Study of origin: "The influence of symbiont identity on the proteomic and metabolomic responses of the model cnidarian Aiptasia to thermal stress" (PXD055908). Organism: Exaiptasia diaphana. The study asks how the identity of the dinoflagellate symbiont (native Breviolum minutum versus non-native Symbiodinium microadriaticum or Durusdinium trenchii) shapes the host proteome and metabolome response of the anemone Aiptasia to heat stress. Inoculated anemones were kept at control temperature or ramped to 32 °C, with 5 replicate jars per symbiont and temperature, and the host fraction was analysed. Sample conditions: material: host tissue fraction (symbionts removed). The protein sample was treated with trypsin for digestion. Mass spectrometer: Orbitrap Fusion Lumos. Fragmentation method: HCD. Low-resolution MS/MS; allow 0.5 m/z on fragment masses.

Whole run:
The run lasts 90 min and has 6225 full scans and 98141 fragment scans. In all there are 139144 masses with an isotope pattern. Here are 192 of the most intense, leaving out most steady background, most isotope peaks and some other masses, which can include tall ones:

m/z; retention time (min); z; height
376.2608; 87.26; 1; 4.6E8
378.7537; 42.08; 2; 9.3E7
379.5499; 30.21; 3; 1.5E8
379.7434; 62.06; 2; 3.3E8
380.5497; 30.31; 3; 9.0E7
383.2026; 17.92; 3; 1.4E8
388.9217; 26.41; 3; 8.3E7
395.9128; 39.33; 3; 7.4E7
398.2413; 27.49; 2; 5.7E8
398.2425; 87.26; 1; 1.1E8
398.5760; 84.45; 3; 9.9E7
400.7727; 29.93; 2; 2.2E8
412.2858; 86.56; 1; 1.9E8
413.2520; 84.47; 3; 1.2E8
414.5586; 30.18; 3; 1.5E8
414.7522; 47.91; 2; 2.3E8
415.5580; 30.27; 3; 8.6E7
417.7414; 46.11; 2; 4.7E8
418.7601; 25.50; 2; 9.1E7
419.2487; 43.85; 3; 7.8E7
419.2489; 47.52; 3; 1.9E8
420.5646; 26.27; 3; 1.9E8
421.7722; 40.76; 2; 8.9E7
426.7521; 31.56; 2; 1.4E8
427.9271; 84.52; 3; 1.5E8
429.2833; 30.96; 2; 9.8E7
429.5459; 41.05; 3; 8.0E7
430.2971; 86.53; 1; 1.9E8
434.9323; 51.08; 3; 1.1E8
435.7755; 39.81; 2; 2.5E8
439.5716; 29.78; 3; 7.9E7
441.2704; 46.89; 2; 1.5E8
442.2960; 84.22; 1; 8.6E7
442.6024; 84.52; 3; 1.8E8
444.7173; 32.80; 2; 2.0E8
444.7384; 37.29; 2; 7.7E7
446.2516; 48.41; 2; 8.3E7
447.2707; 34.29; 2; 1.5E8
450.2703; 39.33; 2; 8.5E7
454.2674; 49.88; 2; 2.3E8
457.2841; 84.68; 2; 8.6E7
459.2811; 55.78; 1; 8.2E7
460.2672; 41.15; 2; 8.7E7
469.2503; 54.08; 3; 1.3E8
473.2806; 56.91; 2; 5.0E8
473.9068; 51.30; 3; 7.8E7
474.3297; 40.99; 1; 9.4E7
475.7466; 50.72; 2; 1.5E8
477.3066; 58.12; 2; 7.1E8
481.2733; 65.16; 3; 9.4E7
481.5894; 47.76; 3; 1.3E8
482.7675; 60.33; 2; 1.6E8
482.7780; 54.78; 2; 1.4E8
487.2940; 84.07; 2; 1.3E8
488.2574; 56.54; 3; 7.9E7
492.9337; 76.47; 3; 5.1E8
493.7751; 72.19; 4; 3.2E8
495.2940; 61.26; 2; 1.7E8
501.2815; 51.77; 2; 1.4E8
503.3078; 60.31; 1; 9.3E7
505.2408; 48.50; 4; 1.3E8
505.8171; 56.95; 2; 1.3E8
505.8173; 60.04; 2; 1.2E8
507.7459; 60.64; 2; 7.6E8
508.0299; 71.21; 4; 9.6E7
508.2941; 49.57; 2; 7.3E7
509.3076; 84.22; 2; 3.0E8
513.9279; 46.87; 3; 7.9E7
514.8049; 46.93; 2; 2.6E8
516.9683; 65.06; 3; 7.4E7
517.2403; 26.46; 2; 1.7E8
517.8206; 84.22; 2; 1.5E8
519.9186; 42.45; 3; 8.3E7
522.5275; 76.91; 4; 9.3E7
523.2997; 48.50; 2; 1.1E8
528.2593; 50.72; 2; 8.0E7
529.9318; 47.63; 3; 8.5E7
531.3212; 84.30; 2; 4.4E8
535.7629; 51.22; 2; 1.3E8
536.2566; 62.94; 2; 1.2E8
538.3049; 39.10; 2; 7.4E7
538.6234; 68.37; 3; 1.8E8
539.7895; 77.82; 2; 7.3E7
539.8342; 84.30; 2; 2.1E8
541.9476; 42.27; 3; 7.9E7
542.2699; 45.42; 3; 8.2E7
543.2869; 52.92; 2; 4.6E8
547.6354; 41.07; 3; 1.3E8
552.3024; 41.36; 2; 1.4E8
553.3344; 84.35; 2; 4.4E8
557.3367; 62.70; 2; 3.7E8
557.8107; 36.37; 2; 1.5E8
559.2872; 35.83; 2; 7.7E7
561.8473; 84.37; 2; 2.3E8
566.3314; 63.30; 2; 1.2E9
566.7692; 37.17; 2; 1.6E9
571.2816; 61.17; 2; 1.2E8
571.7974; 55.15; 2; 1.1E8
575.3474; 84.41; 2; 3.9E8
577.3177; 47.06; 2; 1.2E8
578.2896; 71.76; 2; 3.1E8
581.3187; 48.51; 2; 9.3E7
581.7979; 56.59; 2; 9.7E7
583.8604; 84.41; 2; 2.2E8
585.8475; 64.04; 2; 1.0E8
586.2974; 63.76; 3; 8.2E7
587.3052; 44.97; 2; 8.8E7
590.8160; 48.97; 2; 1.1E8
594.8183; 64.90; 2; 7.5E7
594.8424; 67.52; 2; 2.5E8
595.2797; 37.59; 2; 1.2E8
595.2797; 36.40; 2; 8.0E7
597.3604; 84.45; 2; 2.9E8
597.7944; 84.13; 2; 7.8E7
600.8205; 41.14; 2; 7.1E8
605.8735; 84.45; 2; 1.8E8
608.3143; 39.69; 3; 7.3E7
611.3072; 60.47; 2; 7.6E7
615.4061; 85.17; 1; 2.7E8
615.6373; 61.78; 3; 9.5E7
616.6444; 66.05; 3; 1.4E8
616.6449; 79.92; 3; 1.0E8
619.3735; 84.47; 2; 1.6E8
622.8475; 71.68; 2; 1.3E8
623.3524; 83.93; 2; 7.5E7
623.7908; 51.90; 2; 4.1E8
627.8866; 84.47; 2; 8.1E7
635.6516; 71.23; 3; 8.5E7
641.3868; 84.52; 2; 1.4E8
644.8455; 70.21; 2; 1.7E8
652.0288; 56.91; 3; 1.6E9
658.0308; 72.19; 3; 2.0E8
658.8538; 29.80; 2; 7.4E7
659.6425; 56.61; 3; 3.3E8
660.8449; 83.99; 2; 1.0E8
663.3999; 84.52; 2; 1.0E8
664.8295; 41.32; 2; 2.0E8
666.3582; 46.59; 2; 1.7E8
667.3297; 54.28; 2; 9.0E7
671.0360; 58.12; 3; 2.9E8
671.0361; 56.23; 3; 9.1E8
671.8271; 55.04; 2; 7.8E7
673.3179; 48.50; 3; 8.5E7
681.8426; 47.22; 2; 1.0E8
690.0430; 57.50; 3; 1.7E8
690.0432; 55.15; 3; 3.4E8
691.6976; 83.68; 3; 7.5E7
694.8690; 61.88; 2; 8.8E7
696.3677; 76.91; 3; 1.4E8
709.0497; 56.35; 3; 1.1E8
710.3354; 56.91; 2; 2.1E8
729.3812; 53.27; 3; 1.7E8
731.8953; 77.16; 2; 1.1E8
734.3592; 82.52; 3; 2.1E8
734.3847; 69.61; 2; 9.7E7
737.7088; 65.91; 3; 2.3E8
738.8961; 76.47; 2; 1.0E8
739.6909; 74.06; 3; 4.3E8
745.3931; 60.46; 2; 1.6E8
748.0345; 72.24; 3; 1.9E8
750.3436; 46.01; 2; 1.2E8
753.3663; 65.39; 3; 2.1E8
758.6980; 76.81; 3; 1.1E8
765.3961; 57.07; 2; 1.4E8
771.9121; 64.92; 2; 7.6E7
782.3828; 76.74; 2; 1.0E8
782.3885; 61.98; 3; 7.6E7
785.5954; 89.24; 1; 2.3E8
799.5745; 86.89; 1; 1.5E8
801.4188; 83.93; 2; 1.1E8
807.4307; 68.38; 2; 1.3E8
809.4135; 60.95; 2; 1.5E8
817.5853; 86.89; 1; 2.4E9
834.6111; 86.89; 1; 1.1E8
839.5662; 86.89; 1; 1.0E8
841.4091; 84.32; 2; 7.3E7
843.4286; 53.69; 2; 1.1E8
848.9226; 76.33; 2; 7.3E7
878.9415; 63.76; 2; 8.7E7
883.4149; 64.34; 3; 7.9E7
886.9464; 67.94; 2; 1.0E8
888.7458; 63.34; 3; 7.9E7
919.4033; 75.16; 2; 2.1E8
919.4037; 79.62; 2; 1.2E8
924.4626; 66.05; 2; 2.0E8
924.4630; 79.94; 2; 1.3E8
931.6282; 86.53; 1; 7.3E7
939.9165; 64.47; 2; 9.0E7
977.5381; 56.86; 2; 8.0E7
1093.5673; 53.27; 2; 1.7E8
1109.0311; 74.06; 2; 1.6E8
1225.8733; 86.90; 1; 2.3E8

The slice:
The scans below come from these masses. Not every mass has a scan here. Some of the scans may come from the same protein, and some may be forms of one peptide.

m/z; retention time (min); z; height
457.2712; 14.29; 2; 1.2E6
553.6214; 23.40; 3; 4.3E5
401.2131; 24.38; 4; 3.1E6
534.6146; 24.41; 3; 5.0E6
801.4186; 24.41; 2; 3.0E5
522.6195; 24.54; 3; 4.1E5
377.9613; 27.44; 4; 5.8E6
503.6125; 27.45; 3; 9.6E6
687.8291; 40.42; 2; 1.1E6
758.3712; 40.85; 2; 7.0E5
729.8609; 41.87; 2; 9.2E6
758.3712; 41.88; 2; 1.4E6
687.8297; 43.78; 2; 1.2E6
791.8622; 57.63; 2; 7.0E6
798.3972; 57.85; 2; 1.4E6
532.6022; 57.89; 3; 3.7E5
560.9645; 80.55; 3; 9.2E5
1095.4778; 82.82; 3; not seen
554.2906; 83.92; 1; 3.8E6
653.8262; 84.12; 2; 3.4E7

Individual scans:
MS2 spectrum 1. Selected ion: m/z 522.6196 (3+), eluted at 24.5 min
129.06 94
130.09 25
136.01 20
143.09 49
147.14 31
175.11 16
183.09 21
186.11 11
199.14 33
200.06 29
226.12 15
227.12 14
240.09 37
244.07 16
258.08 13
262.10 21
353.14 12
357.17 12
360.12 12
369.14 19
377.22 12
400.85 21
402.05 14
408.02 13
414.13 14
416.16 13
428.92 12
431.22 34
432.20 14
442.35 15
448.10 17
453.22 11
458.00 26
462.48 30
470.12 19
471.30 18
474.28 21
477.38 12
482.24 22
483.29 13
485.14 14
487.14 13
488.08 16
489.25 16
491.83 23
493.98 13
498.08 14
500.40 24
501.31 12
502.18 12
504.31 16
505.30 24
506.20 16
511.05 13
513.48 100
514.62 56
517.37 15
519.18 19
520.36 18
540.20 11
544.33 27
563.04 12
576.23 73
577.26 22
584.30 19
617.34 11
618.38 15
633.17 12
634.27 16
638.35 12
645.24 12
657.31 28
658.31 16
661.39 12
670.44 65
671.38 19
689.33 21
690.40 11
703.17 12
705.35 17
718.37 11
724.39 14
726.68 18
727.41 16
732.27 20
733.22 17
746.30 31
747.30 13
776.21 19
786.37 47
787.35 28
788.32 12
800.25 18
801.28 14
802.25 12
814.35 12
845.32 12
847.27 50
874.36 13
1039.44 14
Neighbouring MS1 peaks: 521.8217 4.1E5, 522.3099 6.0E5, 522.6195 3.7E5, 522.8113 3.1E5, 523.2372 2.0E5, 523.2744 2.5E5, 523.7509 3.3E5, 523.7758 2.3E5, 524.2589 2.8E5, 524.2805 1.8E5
Ions assigned: 175.11 (y1); 416.16 (y3); 618.38 (y5); 732.27 (y6); 845.32 (y7); 491.83 (y8^2); 1039.44 (y9); 670.44 (y11^2); 576.23 (b10^2); 199.14 (a2); 584.30 (b5 or y10^2)
Putative peptide: LID[Carbamidomethyl]KGHINSDQIR
ID confidence: low
Competing matches: LIDKGH[Carbamidomethyl]INSDQIR - very low; LIDK[Carbamidomethyl]GHINSDQIR - very low
The fragments leave the site open.

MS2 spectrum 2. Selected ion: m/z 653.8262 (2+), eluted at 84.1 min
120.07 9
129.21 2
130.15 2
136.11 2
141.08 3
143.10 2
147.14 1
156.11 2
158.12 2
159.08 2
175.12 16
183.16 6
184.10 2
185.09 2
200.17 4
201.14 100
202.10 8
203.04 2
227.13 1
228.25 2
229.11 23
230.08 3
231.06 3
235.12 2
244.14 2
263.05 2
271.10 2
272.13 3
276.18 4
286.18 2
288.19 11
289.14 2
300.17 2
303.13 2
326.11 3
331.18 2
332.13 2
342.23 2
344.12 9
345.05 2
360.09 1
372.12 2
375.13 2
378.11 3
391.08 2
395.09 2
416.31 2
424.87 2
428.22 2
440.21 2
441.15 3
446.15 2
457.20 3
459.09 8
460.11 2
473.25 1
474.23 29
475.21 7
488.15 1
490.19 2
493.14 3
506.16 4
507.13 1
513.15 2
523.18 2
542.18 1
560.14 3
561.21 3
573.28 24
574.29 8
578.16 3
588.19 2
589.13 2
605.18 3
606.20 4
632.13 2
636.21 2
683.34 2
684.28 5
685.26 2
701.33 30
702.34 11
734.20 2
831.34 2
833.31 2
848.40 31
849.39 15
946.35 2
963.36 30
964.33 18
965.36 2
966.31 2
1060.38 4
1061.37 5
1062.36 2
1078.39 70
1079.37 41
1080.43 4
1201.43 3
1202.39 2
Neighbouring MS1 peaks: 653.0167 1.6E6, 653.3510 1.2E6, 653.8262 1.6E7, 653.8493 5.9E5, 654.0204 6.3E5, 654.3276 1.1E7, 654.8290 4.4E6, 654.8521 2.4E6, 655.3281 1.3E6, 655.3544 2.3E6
Ions assigned: 175.12 (y1); 288.19 (y2); 474.23 (y3); 573.28 (y4); 701.33 (y5); 848.40 (y6); 963.36 (y7); 1078.39 (y8); 229.11 (b2); 344.12 (b3); 459.09 (b4); 606.20 (b5); 833.31 (b7); 271.10 (y2-17); 457.20 (y3-17); 684.28 (y5-17); 1060.38 (y8-18); 1061.37 (y8-17); 326.11 (b3-18); 441.15 (b4-18); 588.19 (b5-18); 201.14 (a2); 578.16 (a5); 120.07 (imm F); 159.08 (imm W); 460.11 (b4 iso1); 475.21 (y3 iso1); 574.29 (y4 iso1); 685.26 (y5-17 iso1); 702.34 (y5 iso1); 849.39 (y6 iso1); 964.33 (y7 iso1); 1062.36 (y8-17 iso1); 1079.37 (y8 iso1)
Putative peptide: DLDDFQVWLR
ID confidence: high

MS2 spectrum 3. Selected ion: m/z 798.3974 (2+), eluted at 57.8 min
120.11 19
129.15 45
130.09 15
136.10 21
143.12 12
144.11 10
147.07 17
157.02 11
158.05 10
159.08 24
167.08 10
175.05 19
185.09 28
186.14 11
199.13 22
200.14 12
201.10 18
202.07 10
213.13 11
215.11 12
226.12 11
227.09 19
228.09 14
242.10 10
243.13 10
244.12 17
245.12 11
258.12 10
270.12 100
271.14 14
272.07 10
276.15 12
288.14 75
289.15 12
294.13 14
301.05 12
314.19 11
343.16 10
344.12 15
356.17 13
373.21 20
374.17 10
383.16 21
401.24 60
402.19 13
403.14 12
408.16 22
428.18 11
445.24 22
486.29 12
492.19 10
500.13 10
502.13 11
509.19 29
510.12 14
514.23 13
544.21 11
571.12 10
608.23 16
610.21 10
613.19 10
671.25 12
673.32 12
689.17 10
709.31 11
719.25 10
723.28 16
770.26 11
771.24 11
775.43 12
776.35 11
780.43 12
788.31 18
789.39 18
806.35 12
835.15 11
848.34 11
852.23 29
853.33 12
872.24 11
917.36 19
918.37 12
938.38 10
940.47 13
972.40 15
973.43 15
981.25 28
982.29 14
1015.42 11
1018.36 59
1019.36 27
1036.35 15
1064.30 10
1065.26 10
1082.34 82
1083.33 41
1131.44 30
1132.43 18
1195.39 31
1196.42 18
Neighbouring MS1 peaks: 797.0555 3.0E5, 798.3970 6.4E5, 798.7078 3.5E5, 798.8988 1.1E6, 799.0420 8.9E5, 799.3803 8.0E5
Ions assigned: 294.13 (y2); 408.16 (y3); 509.19 (y4); 608.23 (y5); 723.28 (y6); 852.23 (y7); 1082.34 (y9); 1195.39 (y10); 175.05 (b2); 288.14 (b3); 401.24 (b4); 514.23 (b5); 129.15 (y1-18); 492.19 (y4-17); 157.02 (b2-18); 270.12 (b3-18); 383.16 (b4-18); 373.21 (a4); 486.29 (a5); 147.07 (y1 or a2); 402.19 (b4 iso1); 853.33 (y7 iso1); 1083.33 (y9 iso1); 1196.42 (y10 iso1)
Putative peptide: SSLLITEEDVTNM[Oxidation]K
ID confidence: high

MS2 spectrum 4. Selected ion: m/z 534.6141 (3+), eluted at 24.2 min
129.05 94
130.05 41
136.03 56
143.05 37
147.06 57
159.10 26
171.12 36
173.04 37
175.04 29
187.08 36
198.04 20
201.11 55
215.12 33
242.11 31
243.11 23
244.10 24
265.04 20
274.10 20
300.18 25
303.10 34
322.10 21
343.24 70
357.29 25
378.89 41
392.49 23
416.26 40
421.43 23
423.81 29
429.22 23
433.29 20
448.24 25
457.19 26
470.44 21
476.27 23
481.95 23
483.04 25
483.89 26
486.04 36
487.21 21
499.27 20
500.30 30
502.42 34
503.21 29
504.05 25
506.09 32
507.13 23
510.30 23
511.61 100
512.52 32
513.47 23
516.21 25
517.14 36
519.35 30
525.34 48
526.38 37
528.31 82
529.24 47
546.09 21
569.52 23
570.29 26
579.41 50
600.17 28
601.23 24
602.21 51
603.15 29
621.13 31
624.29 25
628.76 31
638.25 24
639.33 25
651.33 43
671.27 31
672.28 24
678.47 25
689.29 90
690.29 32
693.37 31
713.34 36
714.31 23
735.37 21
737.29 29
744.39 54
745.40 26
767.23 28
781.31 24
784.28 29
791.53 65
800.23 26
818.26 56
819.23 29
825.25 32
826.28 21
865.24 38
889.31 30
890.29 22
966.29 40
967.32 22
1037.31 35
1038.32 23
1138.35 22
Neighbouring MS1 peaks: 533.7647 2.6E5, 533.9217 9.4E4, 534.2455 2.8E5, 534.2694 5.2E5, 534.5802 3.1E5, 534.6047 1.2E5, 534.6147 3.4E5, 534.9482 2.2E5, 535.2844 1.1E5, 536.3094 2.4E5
Ions assigned: 175.04 (y1); 303.10 (y2); 416.26 (y3); 602.21 (y5); 689.29 (y6); 818.26 (y7); 889.31 (y8); 737.29 (y13^2); 143.05 (b2^2); 265.04 (b4^2); 600.17 (b5); 713.34 (b6); 357.29 (b6^2); 784.28 (b7); 457.19 (b8^2); 690.29 (y6 iso1); 819.23 (y7 iso1)
Putative peptide: KRDEALAESGELQR
ID confidence: high

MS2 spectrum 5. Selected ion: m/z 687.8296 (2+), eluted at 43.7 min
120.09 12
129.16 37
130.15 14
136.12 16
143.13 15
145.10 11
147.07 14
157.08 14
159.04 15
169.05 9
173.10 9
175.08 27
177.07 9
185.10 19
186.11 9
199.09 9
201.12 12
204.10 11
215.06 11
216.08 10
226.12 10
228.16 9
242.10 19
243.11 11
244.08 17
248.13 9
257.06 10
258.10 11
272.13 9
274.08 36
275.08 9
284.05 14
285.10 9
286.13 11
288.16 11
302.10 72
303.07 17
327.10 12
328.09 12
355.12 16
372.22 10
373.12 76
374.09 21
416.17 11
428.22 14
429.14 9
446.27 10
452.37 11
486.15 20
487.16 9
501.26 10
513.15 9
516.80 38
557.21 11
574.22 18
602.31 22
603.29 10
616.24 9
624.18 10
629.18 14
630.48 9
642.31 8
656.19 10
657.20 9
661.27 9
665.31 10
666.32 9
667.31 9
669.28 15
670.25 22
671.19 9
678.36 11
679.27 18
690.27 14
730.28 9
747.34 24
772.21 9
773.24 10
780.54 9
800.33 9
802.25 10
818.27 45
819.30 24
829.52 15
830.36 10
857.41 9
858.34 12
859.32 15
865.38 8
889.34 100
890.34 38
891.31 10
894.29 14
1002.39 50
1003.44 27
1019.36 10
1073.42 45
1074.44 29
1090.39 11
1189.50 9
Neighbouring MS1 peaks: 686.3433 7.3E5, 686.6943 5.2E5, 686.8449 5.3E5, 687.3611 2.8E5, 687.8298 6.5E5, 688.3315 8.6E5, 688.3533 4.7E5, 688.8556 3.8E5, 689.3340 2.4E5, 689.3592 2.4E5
Ions assigned: 175.08 (y1); 416.17 (y3); 602.31 (y5); 818.27 (y7); 889.34 (y8); 1002.39 (y9); 1073.42 (y10); 173.10 (b1); 302.10 (b2); 373.12 (b3); 486.15 (b4); 557.21 (b5); 773.24 (b7); 157.08 (y1-18); 284.05 (b2-18); 355.12 (b3-18); 145.10 (a1); 274.08 (a2); 374.09 (b3 iso1); 603.29 (y5 iso1); 819.30 (y7 iso1); 890.34 (y8 iso1); 1003.44 (y9 iso1); 1074.44 (y10 iso1)
Putative peptide: [Carbamidomethyl]-DEALAESGELQR
ID confidence: very low
Competing matches: D[Carbamidomethyl]EALAESGELQR - very low; DE[Carbamidomethyl]ALAESGELQR - very low
The fragments leave the site open.

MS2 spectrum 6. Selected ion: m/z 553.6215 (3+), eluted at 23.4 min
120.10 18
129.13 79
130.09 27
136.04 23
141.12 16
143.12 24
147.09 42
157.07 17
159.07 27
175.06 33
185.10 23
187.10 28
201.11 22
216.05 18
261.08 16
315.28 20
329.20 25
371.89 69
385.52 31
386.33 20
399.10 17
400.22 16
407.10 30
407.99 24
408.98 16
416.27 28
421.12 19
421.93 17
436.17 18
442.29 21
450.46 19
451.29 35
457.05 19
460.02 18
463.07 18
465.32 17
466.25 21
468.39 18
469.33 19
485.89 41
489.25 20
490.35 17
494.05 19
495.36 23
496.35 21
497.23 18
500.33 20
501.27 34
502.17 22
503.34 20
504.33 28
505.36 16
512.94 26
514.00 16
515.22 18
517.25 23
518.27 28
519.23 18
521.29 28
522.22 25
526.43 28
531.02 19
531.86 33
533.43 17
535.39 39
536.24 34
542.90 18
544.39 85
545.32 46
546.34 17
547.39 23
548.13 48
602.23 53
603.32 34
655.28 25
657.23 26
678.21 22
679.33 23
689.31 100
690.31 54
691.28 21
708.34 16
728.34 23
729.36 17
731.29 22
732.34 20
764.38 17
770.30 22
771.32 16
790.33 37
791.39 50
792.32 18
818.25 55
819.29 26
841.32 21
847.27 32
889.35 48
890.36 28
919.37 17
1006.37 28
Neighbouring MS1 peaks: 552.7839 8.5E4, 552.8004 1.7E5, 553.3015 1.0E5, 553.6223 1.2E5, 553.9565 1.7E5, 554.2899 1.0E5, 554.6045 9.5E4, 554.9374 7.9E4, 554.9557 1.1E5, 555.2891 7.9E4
Ions assigned: 175.06 (y1); 416.27 (y3); 602.23 (y5); 689.31 (y6); 818.25 (y7); 889.35 (y8); 657.23 (b5); 329.20 (b5^2); 770.30 (b6); 841.32 (b7); 421.12 (b7^2); 485.89 (b8^2); 157.07 (y1-18); 690.31 (y6 iso1); 819.29 (y7 iso1); 890.36 (y8 iso1)
Putative peptide: KRDE[Carbamidomethyl]ALAESGELQR
ID confidence: low
Competing matches: KRD[Carbamidomethyl]EALAESGELQR - very low
The fragments leave the site open.

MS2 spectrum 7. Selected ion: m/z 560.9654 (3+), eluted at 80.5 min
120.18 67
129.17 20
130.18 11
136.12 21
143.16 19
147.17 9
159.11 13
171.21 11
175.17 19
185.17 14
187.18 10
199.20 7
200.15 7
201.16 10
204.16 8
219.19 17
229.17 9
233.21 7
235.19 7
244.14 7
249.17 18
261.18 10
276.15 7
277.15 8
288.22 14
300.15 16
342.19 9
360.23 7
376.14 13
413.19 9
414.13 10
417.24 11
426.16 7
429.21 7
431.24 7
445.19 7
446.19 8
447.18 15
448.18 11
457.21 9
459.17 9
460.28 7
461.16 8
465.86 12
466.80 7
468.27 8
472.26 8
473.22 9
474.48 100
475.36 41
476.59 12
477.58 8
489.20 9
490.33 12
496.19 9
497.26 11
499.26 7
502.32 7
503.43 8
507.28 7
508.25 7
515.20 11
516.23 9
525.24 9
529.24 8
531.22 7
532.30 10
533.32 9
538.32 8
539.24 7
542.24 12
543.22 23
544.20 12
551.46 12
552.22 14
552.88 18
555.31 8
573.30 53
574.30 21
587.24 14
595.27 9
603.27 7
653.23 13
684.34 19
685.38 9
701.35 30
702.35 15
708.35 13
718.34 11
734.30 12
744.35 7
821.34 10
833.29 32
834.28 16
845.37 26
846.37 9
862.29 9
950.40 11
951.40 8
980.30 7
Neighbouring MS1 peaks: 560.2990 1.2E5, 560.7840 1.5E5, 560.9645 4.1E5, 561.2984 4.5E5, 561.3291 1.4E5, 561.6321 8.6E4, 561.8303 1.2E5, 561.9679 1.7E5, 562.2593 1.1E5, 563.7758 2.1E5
Against scan 2, the neutral mass is about 374.24 Da heavier. The peaks in common include scan 2's y1, y2, y3, y4 and y5. Moved by the same mass: that scan's b2 to 603.27 (b5 here), b3 to 718.34 (b6 here), b4 to 833.29 (b7 here), b5 to 980.30 (b8 here).
Ions assigned: 175.17 (y1); 288.22 (y2); 474.48 (y3); 573.30 (y4); 701.35 (y5); 490.33 (b4); 603.27 (b5); 718.34 (b6); 833.29 (b7); 417.24 (b7^2); 980.30 (b8); 472.26 (b4-18); 219.19 (a2); 120.18 (imm F); 159.11 (imm W); 475.36 (y3 iso1); 574.30 (y4 iso1); 702.35 (y5 iso1); 834.28 (b7 iso1)
Putative peptide: FVKDLDDFQVWLR
ID confidence: high

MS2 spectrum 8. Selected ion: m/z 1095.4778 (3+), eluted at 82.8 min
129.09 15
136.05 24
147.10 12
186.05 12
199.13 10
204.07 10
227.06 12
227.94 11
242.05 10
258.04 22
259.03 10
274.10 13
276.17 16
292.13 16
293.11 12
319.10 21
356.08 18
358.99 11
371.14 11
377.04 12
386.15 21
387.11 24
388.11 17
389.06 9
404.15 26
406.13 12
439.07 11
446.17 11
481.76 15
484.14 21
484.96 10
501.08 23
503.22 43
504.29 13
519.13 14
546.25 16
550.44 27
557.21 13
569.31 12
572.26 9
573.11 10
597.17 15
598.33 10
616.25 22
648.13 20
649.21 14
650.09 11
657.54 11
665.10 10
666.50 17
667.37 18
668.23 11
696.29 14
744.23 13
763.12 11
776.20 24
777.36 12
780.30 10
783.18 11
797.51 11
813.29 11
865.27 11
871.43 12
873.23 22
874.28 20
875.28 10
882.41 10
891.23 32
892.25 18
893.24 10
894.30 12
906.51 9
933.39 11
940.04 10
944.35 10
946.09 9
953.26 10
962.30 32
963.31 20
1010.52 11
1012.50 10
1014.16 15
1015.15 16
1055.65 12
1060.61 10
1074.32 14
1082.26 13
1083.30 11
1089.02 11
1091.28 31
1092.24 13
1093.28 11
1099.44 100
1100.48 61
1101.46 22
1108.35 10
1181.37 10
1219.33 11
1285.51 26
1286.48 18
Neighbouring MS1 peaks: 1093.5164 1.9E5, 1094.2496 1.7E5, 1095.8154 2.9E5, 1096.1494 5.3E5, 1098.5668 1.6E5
Ions assigned: 147.10 (y1); 276.17 (y2); 404.15 (y3); 503.22 (y4); 616.25 (y5); 744.23 (y6); 1099.44 (y9); 1285.51 (y11); 519.13 (b4); 648.13 (b5); 776.20 (b6); 891.23 (b7); 962.30 (b8); 1091.28 (b9); 1219.33 (b10); 258.04 (y2-18); 387.11 (y3-17); 501.08 (b4-18); 1074.32 (b9-17); 873.23 (b7-18 or y7); 136.05 (imm Y); 504.29 (y4 iso1); 777.36 (b6 iso1); 892.25 (b7 iso1); 963.31 (b8 iso1); 1092.24 (b9 iso1); 1100.48 (y9 iso1); 1286.48 (y11 iso1)
Putative peptide: [Carbamidomethyl]-C[Carbamidomethyl]TSLEQDAEQLC[Carbamidomethyl]SEYQGEPEEQIVQEK
ID confidence: medium

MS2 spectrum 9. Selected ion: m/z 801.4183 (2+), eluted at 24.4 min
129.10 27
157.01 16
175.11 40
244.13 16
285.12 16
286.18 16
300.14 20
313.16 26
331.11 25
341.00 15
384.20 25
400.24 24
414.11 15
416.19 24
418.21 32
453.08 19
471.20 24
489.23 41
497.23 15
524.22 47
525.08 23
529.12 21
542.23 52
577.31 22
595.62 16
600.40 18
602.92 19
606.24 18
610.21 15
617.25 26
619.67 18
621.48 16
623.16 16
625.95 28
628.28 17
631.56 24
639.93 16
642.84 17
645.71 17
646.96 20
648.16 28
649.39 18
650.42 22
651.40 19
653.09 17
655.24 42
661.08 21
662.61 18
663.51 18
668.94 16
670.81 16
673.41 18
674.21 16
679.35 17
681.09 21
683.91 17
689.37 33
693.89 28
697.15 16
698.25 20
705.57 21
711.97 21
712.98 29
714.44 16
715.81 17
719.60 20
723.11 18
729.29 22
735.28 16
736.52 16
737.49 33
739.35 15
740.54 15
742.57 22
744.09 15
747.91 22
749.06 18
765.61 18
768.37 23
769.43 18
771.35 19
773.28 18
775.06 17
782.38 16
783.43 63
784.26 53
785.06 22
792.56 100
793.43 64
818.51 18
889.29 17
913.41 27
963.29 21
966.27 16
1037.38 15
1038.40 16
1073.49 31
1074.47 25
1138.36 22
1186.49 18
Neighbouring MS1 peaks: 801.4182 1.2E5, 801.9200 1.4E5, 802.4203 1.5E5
Same neutral mass as scan 4, at another charge and at about the same time. Recurring here: that scan's b5, y1, y3, y6, y7, y8 and y13^2.
Ions assigned: 175.11 (y1); 416.19 (y3); 689.37 (y6); 818.51 (y7); 889.29 (y8); 1073.49 (y10); 737.49 (y13^2); 285.12 (b2); 400.24 (b3); 529.12 (b4); 600.40 (b5); 913.41 (b8); 1186.49 (b11); 157.01 (y1-18); 792.56 (prec-18^2); 1074.47 (y10 iso1)
Putative peptide: KRDEALAESGELQR
ID confidence: high

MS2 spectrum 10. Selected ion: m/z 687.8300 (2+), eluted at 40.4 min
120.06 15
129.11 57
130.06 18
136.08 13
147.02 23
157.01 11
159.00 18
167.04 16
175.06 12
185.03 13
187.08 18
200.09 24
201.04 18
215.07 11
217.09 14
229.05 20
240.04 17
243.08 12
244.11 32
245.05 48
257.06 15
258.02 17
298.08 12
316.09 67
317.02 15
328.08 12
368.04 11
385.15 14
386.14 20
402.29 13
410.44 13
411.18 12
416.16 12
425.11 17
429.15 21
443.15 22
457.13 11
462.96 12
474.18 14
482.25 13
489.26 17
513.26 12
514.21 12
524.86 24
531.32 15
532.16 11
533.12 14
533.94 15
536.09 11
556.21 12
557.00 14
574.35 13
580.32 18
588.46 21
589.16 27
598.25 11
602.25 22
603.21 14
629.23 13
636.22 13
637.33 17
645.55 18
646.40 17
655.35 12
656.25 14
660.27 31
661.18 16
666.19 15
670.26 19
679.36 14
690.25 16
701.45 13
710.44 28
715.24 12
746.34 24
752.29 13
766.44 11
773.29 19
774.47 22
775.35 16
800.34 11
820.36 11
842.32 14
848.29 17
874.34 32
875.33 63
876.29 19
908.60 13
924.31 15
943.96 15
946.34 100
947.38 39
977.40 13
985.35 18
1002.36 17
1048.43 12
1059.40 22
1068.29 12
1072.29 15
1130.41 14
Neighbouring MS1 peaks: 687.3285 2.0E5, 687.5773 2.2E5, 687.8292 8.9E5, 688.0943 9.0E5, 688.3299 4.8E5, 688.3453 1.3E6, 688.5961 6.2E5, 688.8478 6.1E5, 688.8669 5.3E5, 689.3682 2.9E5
Ions assigned: 175.06 (y1); 416.16 (y3); 602.25 (y4); 746.34 (y6); 875.33 (y7); 946.34 (y8); 245.05 (b2); 316.09 (b3); 429.15 (b4); 629.23 (b6); 773.29 (b8); 298.08 (b3-18); 411.18 (b4-18); 482.25 (b5-18); 217.09 (a2); 876.29 (y7 iso1); 947.38 (y8 iso1)
Putative peptide: DEALAESGE[Carbamidomethyl]LQR
ID confidence: low
Competing matches: DEALAE[Carbamidomethyl]SGELQR - very low
The fragments leave the site open.

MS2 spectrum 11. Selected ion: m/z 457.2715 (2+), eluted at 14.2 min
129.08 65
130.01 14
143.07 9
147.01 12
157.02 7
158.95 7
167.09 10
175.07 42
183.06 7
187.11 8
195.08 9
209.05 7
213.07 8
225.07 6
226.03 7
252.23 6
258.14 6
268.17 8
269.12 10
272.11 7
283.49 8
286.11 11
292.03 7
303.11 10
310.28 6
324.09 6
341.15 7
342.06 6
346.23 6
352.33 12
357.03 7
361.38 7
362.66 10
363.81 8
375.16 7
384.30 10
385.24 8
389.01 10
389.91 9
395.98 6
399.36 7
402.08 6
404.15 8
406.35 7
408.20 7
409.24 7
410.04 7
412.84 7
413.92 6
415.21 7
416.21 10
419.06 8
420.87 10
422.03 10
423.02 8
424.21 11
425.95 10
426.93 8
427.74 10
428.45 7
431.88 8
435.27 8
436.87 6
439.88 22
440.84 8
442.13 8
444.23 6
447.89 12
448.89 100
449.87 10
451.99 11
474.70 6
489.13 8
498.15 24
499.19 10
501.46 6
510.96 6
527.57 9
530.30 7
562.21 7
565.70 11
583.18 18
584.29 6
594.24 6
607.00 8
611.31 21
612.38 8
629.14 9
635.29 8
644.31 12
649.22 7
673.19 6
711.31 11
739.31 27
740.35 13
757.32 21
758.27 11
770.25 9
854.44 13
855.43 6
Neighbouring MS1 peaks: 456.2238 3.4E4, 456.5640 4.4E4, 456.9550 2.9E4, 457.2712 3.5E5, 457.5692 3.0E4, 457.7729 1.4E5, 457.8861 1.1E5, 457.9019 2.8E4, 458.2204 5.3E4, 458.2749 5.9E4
Ions assigned: 175.07 (y1); 303.11 (y2); 416.21 (y3); 530.30 (y4); 644.31 (y5); 757.32 (y6); 384.30 (b3); 498.15 (b4); 611.31 (b5); 739.31 (b6); 157.02 (y1-18); 286.11 (y2-17); 594.24 (b5-17); 129.08 (a1); 499.19 (b4 iso1); 612.38 (b5 iso1); 758.27 (y6 iso1)
Putative peptide: RLNNIQR
ID confidence: fairly high

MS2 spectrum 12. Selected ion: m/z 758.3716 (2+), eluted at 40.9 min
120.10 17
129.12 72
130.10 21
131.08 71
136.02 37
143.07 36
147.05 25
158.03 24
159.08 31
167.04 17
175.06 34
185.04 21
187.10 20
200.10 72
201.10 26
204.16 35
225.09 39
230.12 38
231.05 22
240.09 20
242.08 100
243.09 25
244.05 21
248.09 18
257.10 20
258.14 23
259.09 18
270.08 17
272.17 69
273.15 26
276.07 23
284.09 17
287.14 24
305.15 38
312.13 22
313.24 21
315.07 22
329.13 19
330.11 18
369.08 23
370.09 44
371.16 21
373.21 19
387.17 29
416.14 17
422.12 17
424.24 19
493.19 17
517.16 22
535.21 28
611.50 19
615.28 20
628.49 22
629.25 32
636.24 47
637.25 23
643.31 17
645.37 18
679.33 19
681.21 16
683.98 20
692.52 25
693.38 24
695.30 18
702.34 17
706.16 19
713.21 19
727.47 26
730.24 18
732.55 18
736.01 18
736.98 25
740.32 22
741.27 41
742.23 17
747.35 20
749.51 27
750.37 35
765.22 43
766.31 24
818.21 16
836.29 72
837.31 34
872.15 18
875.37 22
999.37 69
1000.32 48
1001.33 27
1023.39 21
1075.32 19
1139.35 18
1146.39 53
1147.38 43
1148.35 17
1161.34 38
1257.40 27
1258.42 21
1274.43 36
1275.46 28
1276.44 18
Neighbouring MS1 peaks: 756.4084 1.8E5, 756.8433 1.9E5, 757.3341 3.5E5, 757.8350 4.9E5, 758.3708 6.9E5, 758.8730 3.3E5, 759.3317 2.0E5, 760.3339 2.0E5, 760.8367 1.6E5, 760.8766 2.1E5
Ions assigned: 147.05 (y1); 248.09 (y2); 535.21 (y4); 636.24 (y5); 765.22 (y6); 836.29 (y7); 999.37 (y8); 1146.39 (y9); 1274.43 (y10); 242.08 (b2); 370.09 (b3); 517.16 (b4); 416.14 (y3-18); 225.09 (b2-17); 749.51 (prec-18^2); 120.10 (imm F); 136.02 (imm Y); 637.25 (y5 iso1); 766.31 (y6 iso1); 837.31 (y7 iso1); 1000.32 (y8 iso1); 1147.38 (y9 iso1); 1275.46 (y10 iso1)
Putative peptide: LQQFYAETTE[Carbamidomethyl]TK
ID confidence: medium

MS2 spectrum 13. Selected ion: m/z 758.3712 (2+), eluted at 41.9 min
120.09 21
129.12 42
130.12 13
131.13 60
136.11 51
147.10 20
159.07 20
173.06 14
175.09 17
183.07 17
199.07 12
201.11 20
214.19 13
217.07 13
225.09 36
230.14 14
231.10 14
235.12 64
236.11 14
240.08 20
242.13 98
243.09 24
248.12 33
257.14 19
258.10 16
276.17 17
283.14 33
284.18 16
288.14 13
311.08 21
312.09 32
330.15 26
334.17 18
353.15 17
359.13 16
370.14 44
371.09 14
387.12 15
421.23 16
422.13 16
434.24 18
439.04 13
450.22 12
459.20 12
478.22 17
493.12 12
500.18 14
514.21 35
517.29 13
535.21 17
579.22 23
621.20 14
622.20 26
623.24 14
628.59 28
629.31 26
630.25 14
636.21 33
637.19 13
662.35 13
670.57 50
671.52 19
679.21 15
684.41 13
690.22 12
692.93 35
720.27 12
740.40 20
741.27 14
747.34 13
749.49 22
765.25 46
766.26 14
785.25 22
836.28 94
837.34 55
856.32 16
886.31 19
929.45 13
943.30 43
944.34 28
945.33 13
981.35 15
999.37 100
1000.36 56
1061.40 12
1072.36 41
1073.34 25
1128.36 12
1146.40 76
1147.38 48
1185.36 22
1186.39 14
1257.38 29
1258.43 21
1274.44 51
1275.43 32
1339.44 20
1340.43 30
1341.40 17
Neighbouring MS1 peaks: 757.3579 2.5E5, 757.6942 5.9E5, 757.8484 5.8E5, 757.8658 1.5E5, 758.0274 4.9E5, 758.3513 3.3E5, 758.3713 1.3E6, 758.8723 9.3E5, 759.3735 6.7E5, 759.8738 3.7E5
Ions assigned: 147.10 (y1); 248.12 (y2); 434.24 (y3); 535.21 (y4); 636.21 (y5); 765.25 (y6); 836.28 (y7); 999.37 (y8); 1146.40 (y9); 1274.44 (y10); 242.13 (b2); 370.14 (b3); 981.35 (b8); 225.09 (b2-17); 353.15 (b3-17); 500.18 (b4-17); 749.49 (prec-18^2); 120.09 (imm F); 136.11 (imm Y); 371.09 (b3 iso1); 637.19 (y5 iso1); 766.26 (y6 iso1); 837.34 (y7 iso1); 1000.36 (y8 iso1); 1147.38 (y9 iso1); 1275.43 (y10 iso1)
Putative peptide: LQQFYAETTE[Carbamidomethyl]TK
ID confidence: low
Competing matches: LQQFYAE[Carbamidomethyl]TTETK - low
The fragments leave the site open.

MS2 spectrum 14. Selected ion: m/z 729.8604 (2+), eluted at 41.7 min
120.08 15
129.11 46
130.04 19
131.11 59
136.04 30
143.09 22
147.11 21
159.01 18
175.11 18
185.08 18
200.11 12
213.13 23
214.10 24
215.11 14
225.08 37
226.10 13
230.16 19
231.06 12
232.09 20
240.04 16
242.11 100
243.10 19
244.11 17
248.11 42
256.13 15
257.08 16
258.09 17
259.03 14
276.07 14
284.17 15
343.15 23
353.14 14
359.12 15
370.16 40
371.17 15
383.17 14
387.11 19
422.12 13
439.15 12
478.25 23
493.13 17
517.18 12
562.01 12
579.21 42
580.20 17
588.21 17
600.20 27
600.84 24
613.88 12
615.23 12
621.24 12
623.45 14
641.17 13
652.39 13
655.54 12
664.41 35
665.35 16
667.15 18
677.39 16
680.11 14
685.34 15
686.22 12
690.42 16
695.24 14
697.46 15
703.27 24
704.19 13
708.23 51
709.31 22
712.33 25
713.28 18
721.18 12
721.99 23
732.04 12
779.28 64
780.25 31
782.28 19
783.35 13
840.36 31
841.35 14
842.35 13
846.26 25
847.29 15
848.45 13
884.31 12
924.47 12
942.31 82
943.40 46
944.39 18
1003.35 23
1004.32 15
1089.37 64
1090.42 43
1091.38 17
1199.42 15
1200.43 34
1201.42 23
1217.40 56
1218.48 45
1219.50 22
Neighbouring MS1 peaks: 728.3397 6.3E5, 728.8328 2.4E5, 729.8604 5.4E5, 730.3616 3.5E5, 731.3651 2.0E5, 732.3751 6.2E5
Ions assigned: 147.11 (y1); 248.11 (y2); 478.25 (y4); 579.21 (y5); 708.23 (y6); 779.28 (y7); 942.31 (y8); 1089.37 (y9); 1217.40 (y10); 242.11 (b2); 370.16 (b3); 517.18 (b4); 680.11 (b5); 359.12 (y3-18); 1199.42 (y10-18); 225.08 (b2-17); 353.14 (b3-17); 214.10 (a2); 120.08 (imm F); 136.04 (imm Y); 580.20 (y5 iso1); 709.31 (y6 iso1); 780.25 (y7 iso1); 943.40 (y8 iso1); 1090.42 (y9 iso1); 1218.48 (y10 iso1)
Putative peptide: LQQFYAETTETK
ID confidence: high

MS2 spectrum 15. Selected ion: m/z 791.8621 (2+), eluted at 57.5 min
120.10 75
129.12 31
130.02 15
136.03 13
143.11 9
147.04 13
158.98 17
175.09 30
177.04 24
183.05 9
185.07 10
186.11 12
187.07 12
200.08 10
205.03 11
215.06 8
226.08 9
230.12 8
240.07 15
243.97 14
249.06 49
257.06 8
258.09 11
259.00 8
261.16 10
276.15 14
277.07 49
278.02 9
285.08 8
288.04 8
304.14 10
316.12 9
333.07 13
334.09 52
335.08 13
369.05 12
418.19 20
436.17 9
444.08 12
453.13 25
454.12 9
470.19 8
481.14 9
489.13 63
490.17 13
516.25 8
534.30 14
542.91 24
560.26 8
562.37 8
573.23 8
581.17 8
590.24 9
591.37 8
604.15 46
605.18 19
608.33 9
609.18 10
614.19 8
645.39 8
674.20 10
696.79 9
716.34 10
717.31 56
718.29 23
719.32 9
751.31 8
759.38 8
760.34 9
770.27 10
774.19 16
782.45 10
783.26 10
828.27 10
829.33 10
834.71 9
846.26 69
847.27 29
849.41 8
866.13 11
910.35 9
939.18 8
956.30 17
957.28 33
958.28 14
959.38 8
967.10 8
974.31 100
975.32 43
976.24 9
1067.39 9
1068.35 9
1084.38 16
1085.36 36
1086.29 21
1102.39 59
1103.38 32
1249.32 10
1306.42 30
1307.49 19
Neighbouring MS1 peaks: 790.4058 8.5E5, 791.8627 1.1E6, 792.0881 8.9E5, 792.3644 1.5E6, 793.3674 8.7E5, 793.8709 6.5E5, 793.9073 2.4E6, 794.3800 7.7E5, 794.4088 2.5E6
Ions assigned: 175.09 (y1); 304.14 (y2); 418.19 (y3); 489.13 (y4); 604.15 (y5); 717.31 (y6); 846.26 (y7); 974.31 (y8); 1102.39 (y9); 1306.42 (y11); 277.07 (b2); 334.09 (b3); 481.14 (b4); 609.18 (b5); 828.27 (y7-18); 956.30 (y8-18); 1084.38 (y9-18); 1085.36 (y9-17); 316.12 (b3-18); 849.41 (b7-17); 249.06 (a2); 453.13 (a4); 581.17 (a5); 490.17 (y4 iso1); 605.18 (y5 iso1); 718.29 (y6 iso1); 847.27 (y7 iso1); 975.32 (y8 iso1); 1086.29 (y9-17 iso1); 1103.38 (y9 iso1); 1307.49 (y11 iso1)
Putative peptide: FEGFQQELDANER
ID confidence: high

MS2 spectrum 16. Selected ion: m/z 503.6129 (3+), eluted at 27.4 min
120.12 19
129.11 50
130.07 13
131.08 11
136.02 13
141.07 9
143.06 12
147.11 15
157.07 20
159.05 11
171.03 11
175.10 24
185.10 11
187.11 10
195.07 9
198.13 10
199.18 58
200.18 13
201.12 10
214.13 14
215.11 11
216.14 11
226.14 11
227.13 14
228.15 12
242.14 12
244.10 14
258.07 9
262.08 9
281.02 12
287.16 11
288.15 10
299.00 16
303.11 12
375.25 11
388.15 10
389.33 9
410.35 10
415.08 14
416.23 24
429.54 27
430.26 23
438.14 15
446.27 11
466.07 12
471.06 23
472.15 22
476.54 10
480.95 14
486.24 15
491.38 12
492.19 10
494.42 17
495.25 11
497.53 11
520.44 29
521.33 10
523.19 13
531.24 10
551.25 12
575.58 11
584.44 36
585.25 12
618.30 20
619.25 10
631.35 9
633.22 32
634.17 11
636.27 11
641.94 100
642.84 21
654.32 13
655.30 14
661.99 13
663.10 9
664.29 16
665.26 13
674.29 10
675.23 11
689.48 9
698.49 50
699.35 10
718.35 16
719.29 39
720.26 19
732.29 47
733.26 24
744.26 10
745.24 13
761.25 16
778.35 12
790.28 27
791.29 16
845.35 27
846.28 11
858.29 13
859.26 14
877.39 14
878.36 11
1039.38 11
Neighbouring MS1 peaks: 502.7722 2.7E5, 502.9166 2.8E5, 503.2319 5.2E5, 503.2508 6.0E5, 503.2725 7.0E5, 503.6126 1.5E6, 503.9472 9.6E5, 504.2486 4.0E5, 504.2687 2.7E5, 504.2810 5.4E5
Ions assigned: 175.10 (y1); 288.15 (y2); 416.23 (y3); 531.24 (y4); 618.30 (y5); 732.29 (y6); 845.35 (y7); 520.44 (y9^2); 584.44 (y10^2); 641.94 (y11^2); 698.49 (y12^2); 227.13 (b2); 664.29 (b6); 446.27 (b8^2); 157.07 (y1-18); 199.18 (a2); 619.25 (y5 iso1); 733.26 (y6 iso1); 846.28 (y7 iso1)
Putative peptide: LIDKGHINSDQIR
ID confidence: high

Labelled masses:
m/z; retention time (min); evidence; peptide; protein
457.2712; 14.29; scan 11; RLNNIQR; Spectrin beta chain (A0A913X4F3)
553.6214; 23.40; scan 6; KRDE[Carbamidomethyl]ALAESGELQR (only a guess); Spectrin beta chain (A0A913X4F3), if the peptide is right
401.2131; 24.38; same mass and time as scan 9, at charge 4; KRDEALAESGELQR; Spectrin beta chain (A0A913X4F3)
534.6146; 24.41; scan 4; KRDEALAESGELQR; Spectrin beta chain (A0A913X4F3)
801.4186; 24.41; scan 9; KRDEALAESGELQR; Spectrin beta chain (A0A913X4F3)
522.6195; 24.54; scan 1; LID[Carbamidomethyl]KGHINSDQIR (uncertain); Spectrin beta chain (A0A913X4F3), if the peptide is right
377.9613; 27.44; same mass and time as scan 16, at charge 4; LIDKGHINSDQIR; Spectrin beta chain (A0A913X4F3)
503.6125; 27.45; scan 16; LIDKGHINSDQIR; Spectrin beta chain (A0A913X4F3)
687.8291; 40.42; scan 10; DEALAESGE[Carbamidomethyl]LQR (uncertain); Spectrin beta chain (A0A913X4F3), if the peptide is right
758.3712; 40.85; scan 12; LQQFYAETTE[Carbamidomethyl]TK (uncertain); Spectrin beta chain (A0A913X4F3), if the peptide is right
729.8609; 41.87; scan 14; LQQFYAETTETK; Spectrin beta chain (A0A913X4F3)
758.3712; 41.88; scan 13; LQQFYAETTE[Carbamidomethyl]TK (site uncertain); Spectrin beta chain (A0A913X4F3)
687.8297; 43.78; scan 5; [Carbamidomethyl]-DEALAESGELQR (only a guess); Spectrin beta chain (A0A913X4F3), if the peptide is right
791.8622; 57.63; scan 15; FEGFQQELDANER; Spectrin beta chain (A0A913X4F3)
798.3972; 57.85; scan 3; SSLLITEEDVTNM[Oxidation]K; Spectrin beta chain (A0A913X4F3)
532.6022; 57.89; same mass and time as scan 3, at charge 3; SSLLITEEDVTNM[Oxidation]K; Spectrin beta chain (A0A913X4F3)
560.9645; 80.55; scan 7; FVKDLDDFQVWLR; Spectrin beta chain (A0A913X4F3)
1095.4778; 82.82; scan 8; [Carbamidomethyl]-C[Carbamidomethyl]TSLEQDAEQLC[Carbamidomethyl]SEYQGEPEEQIVQEK (uncertain); Spectrin beta chain (A0A913X4F3), if the peptide is right
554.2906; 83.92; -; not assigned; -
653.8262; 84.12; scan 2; DLDDFQVWLR; Spectrin beta chain (A0A913X4F3)

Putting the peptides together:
- Scans 2, 3, 4, 7, 9, 11, 13, 14, 15 and 16: 8 peptides of Spectrin beta chain (A0A913X4F3). These scans cover residues 932-944, 956-968, 998-1009, 1016-1029, 1040-1046 and 1098-1124 of its 2353 residues. Scans 1, 5, 6, 8, 10 and 12 may belong here too.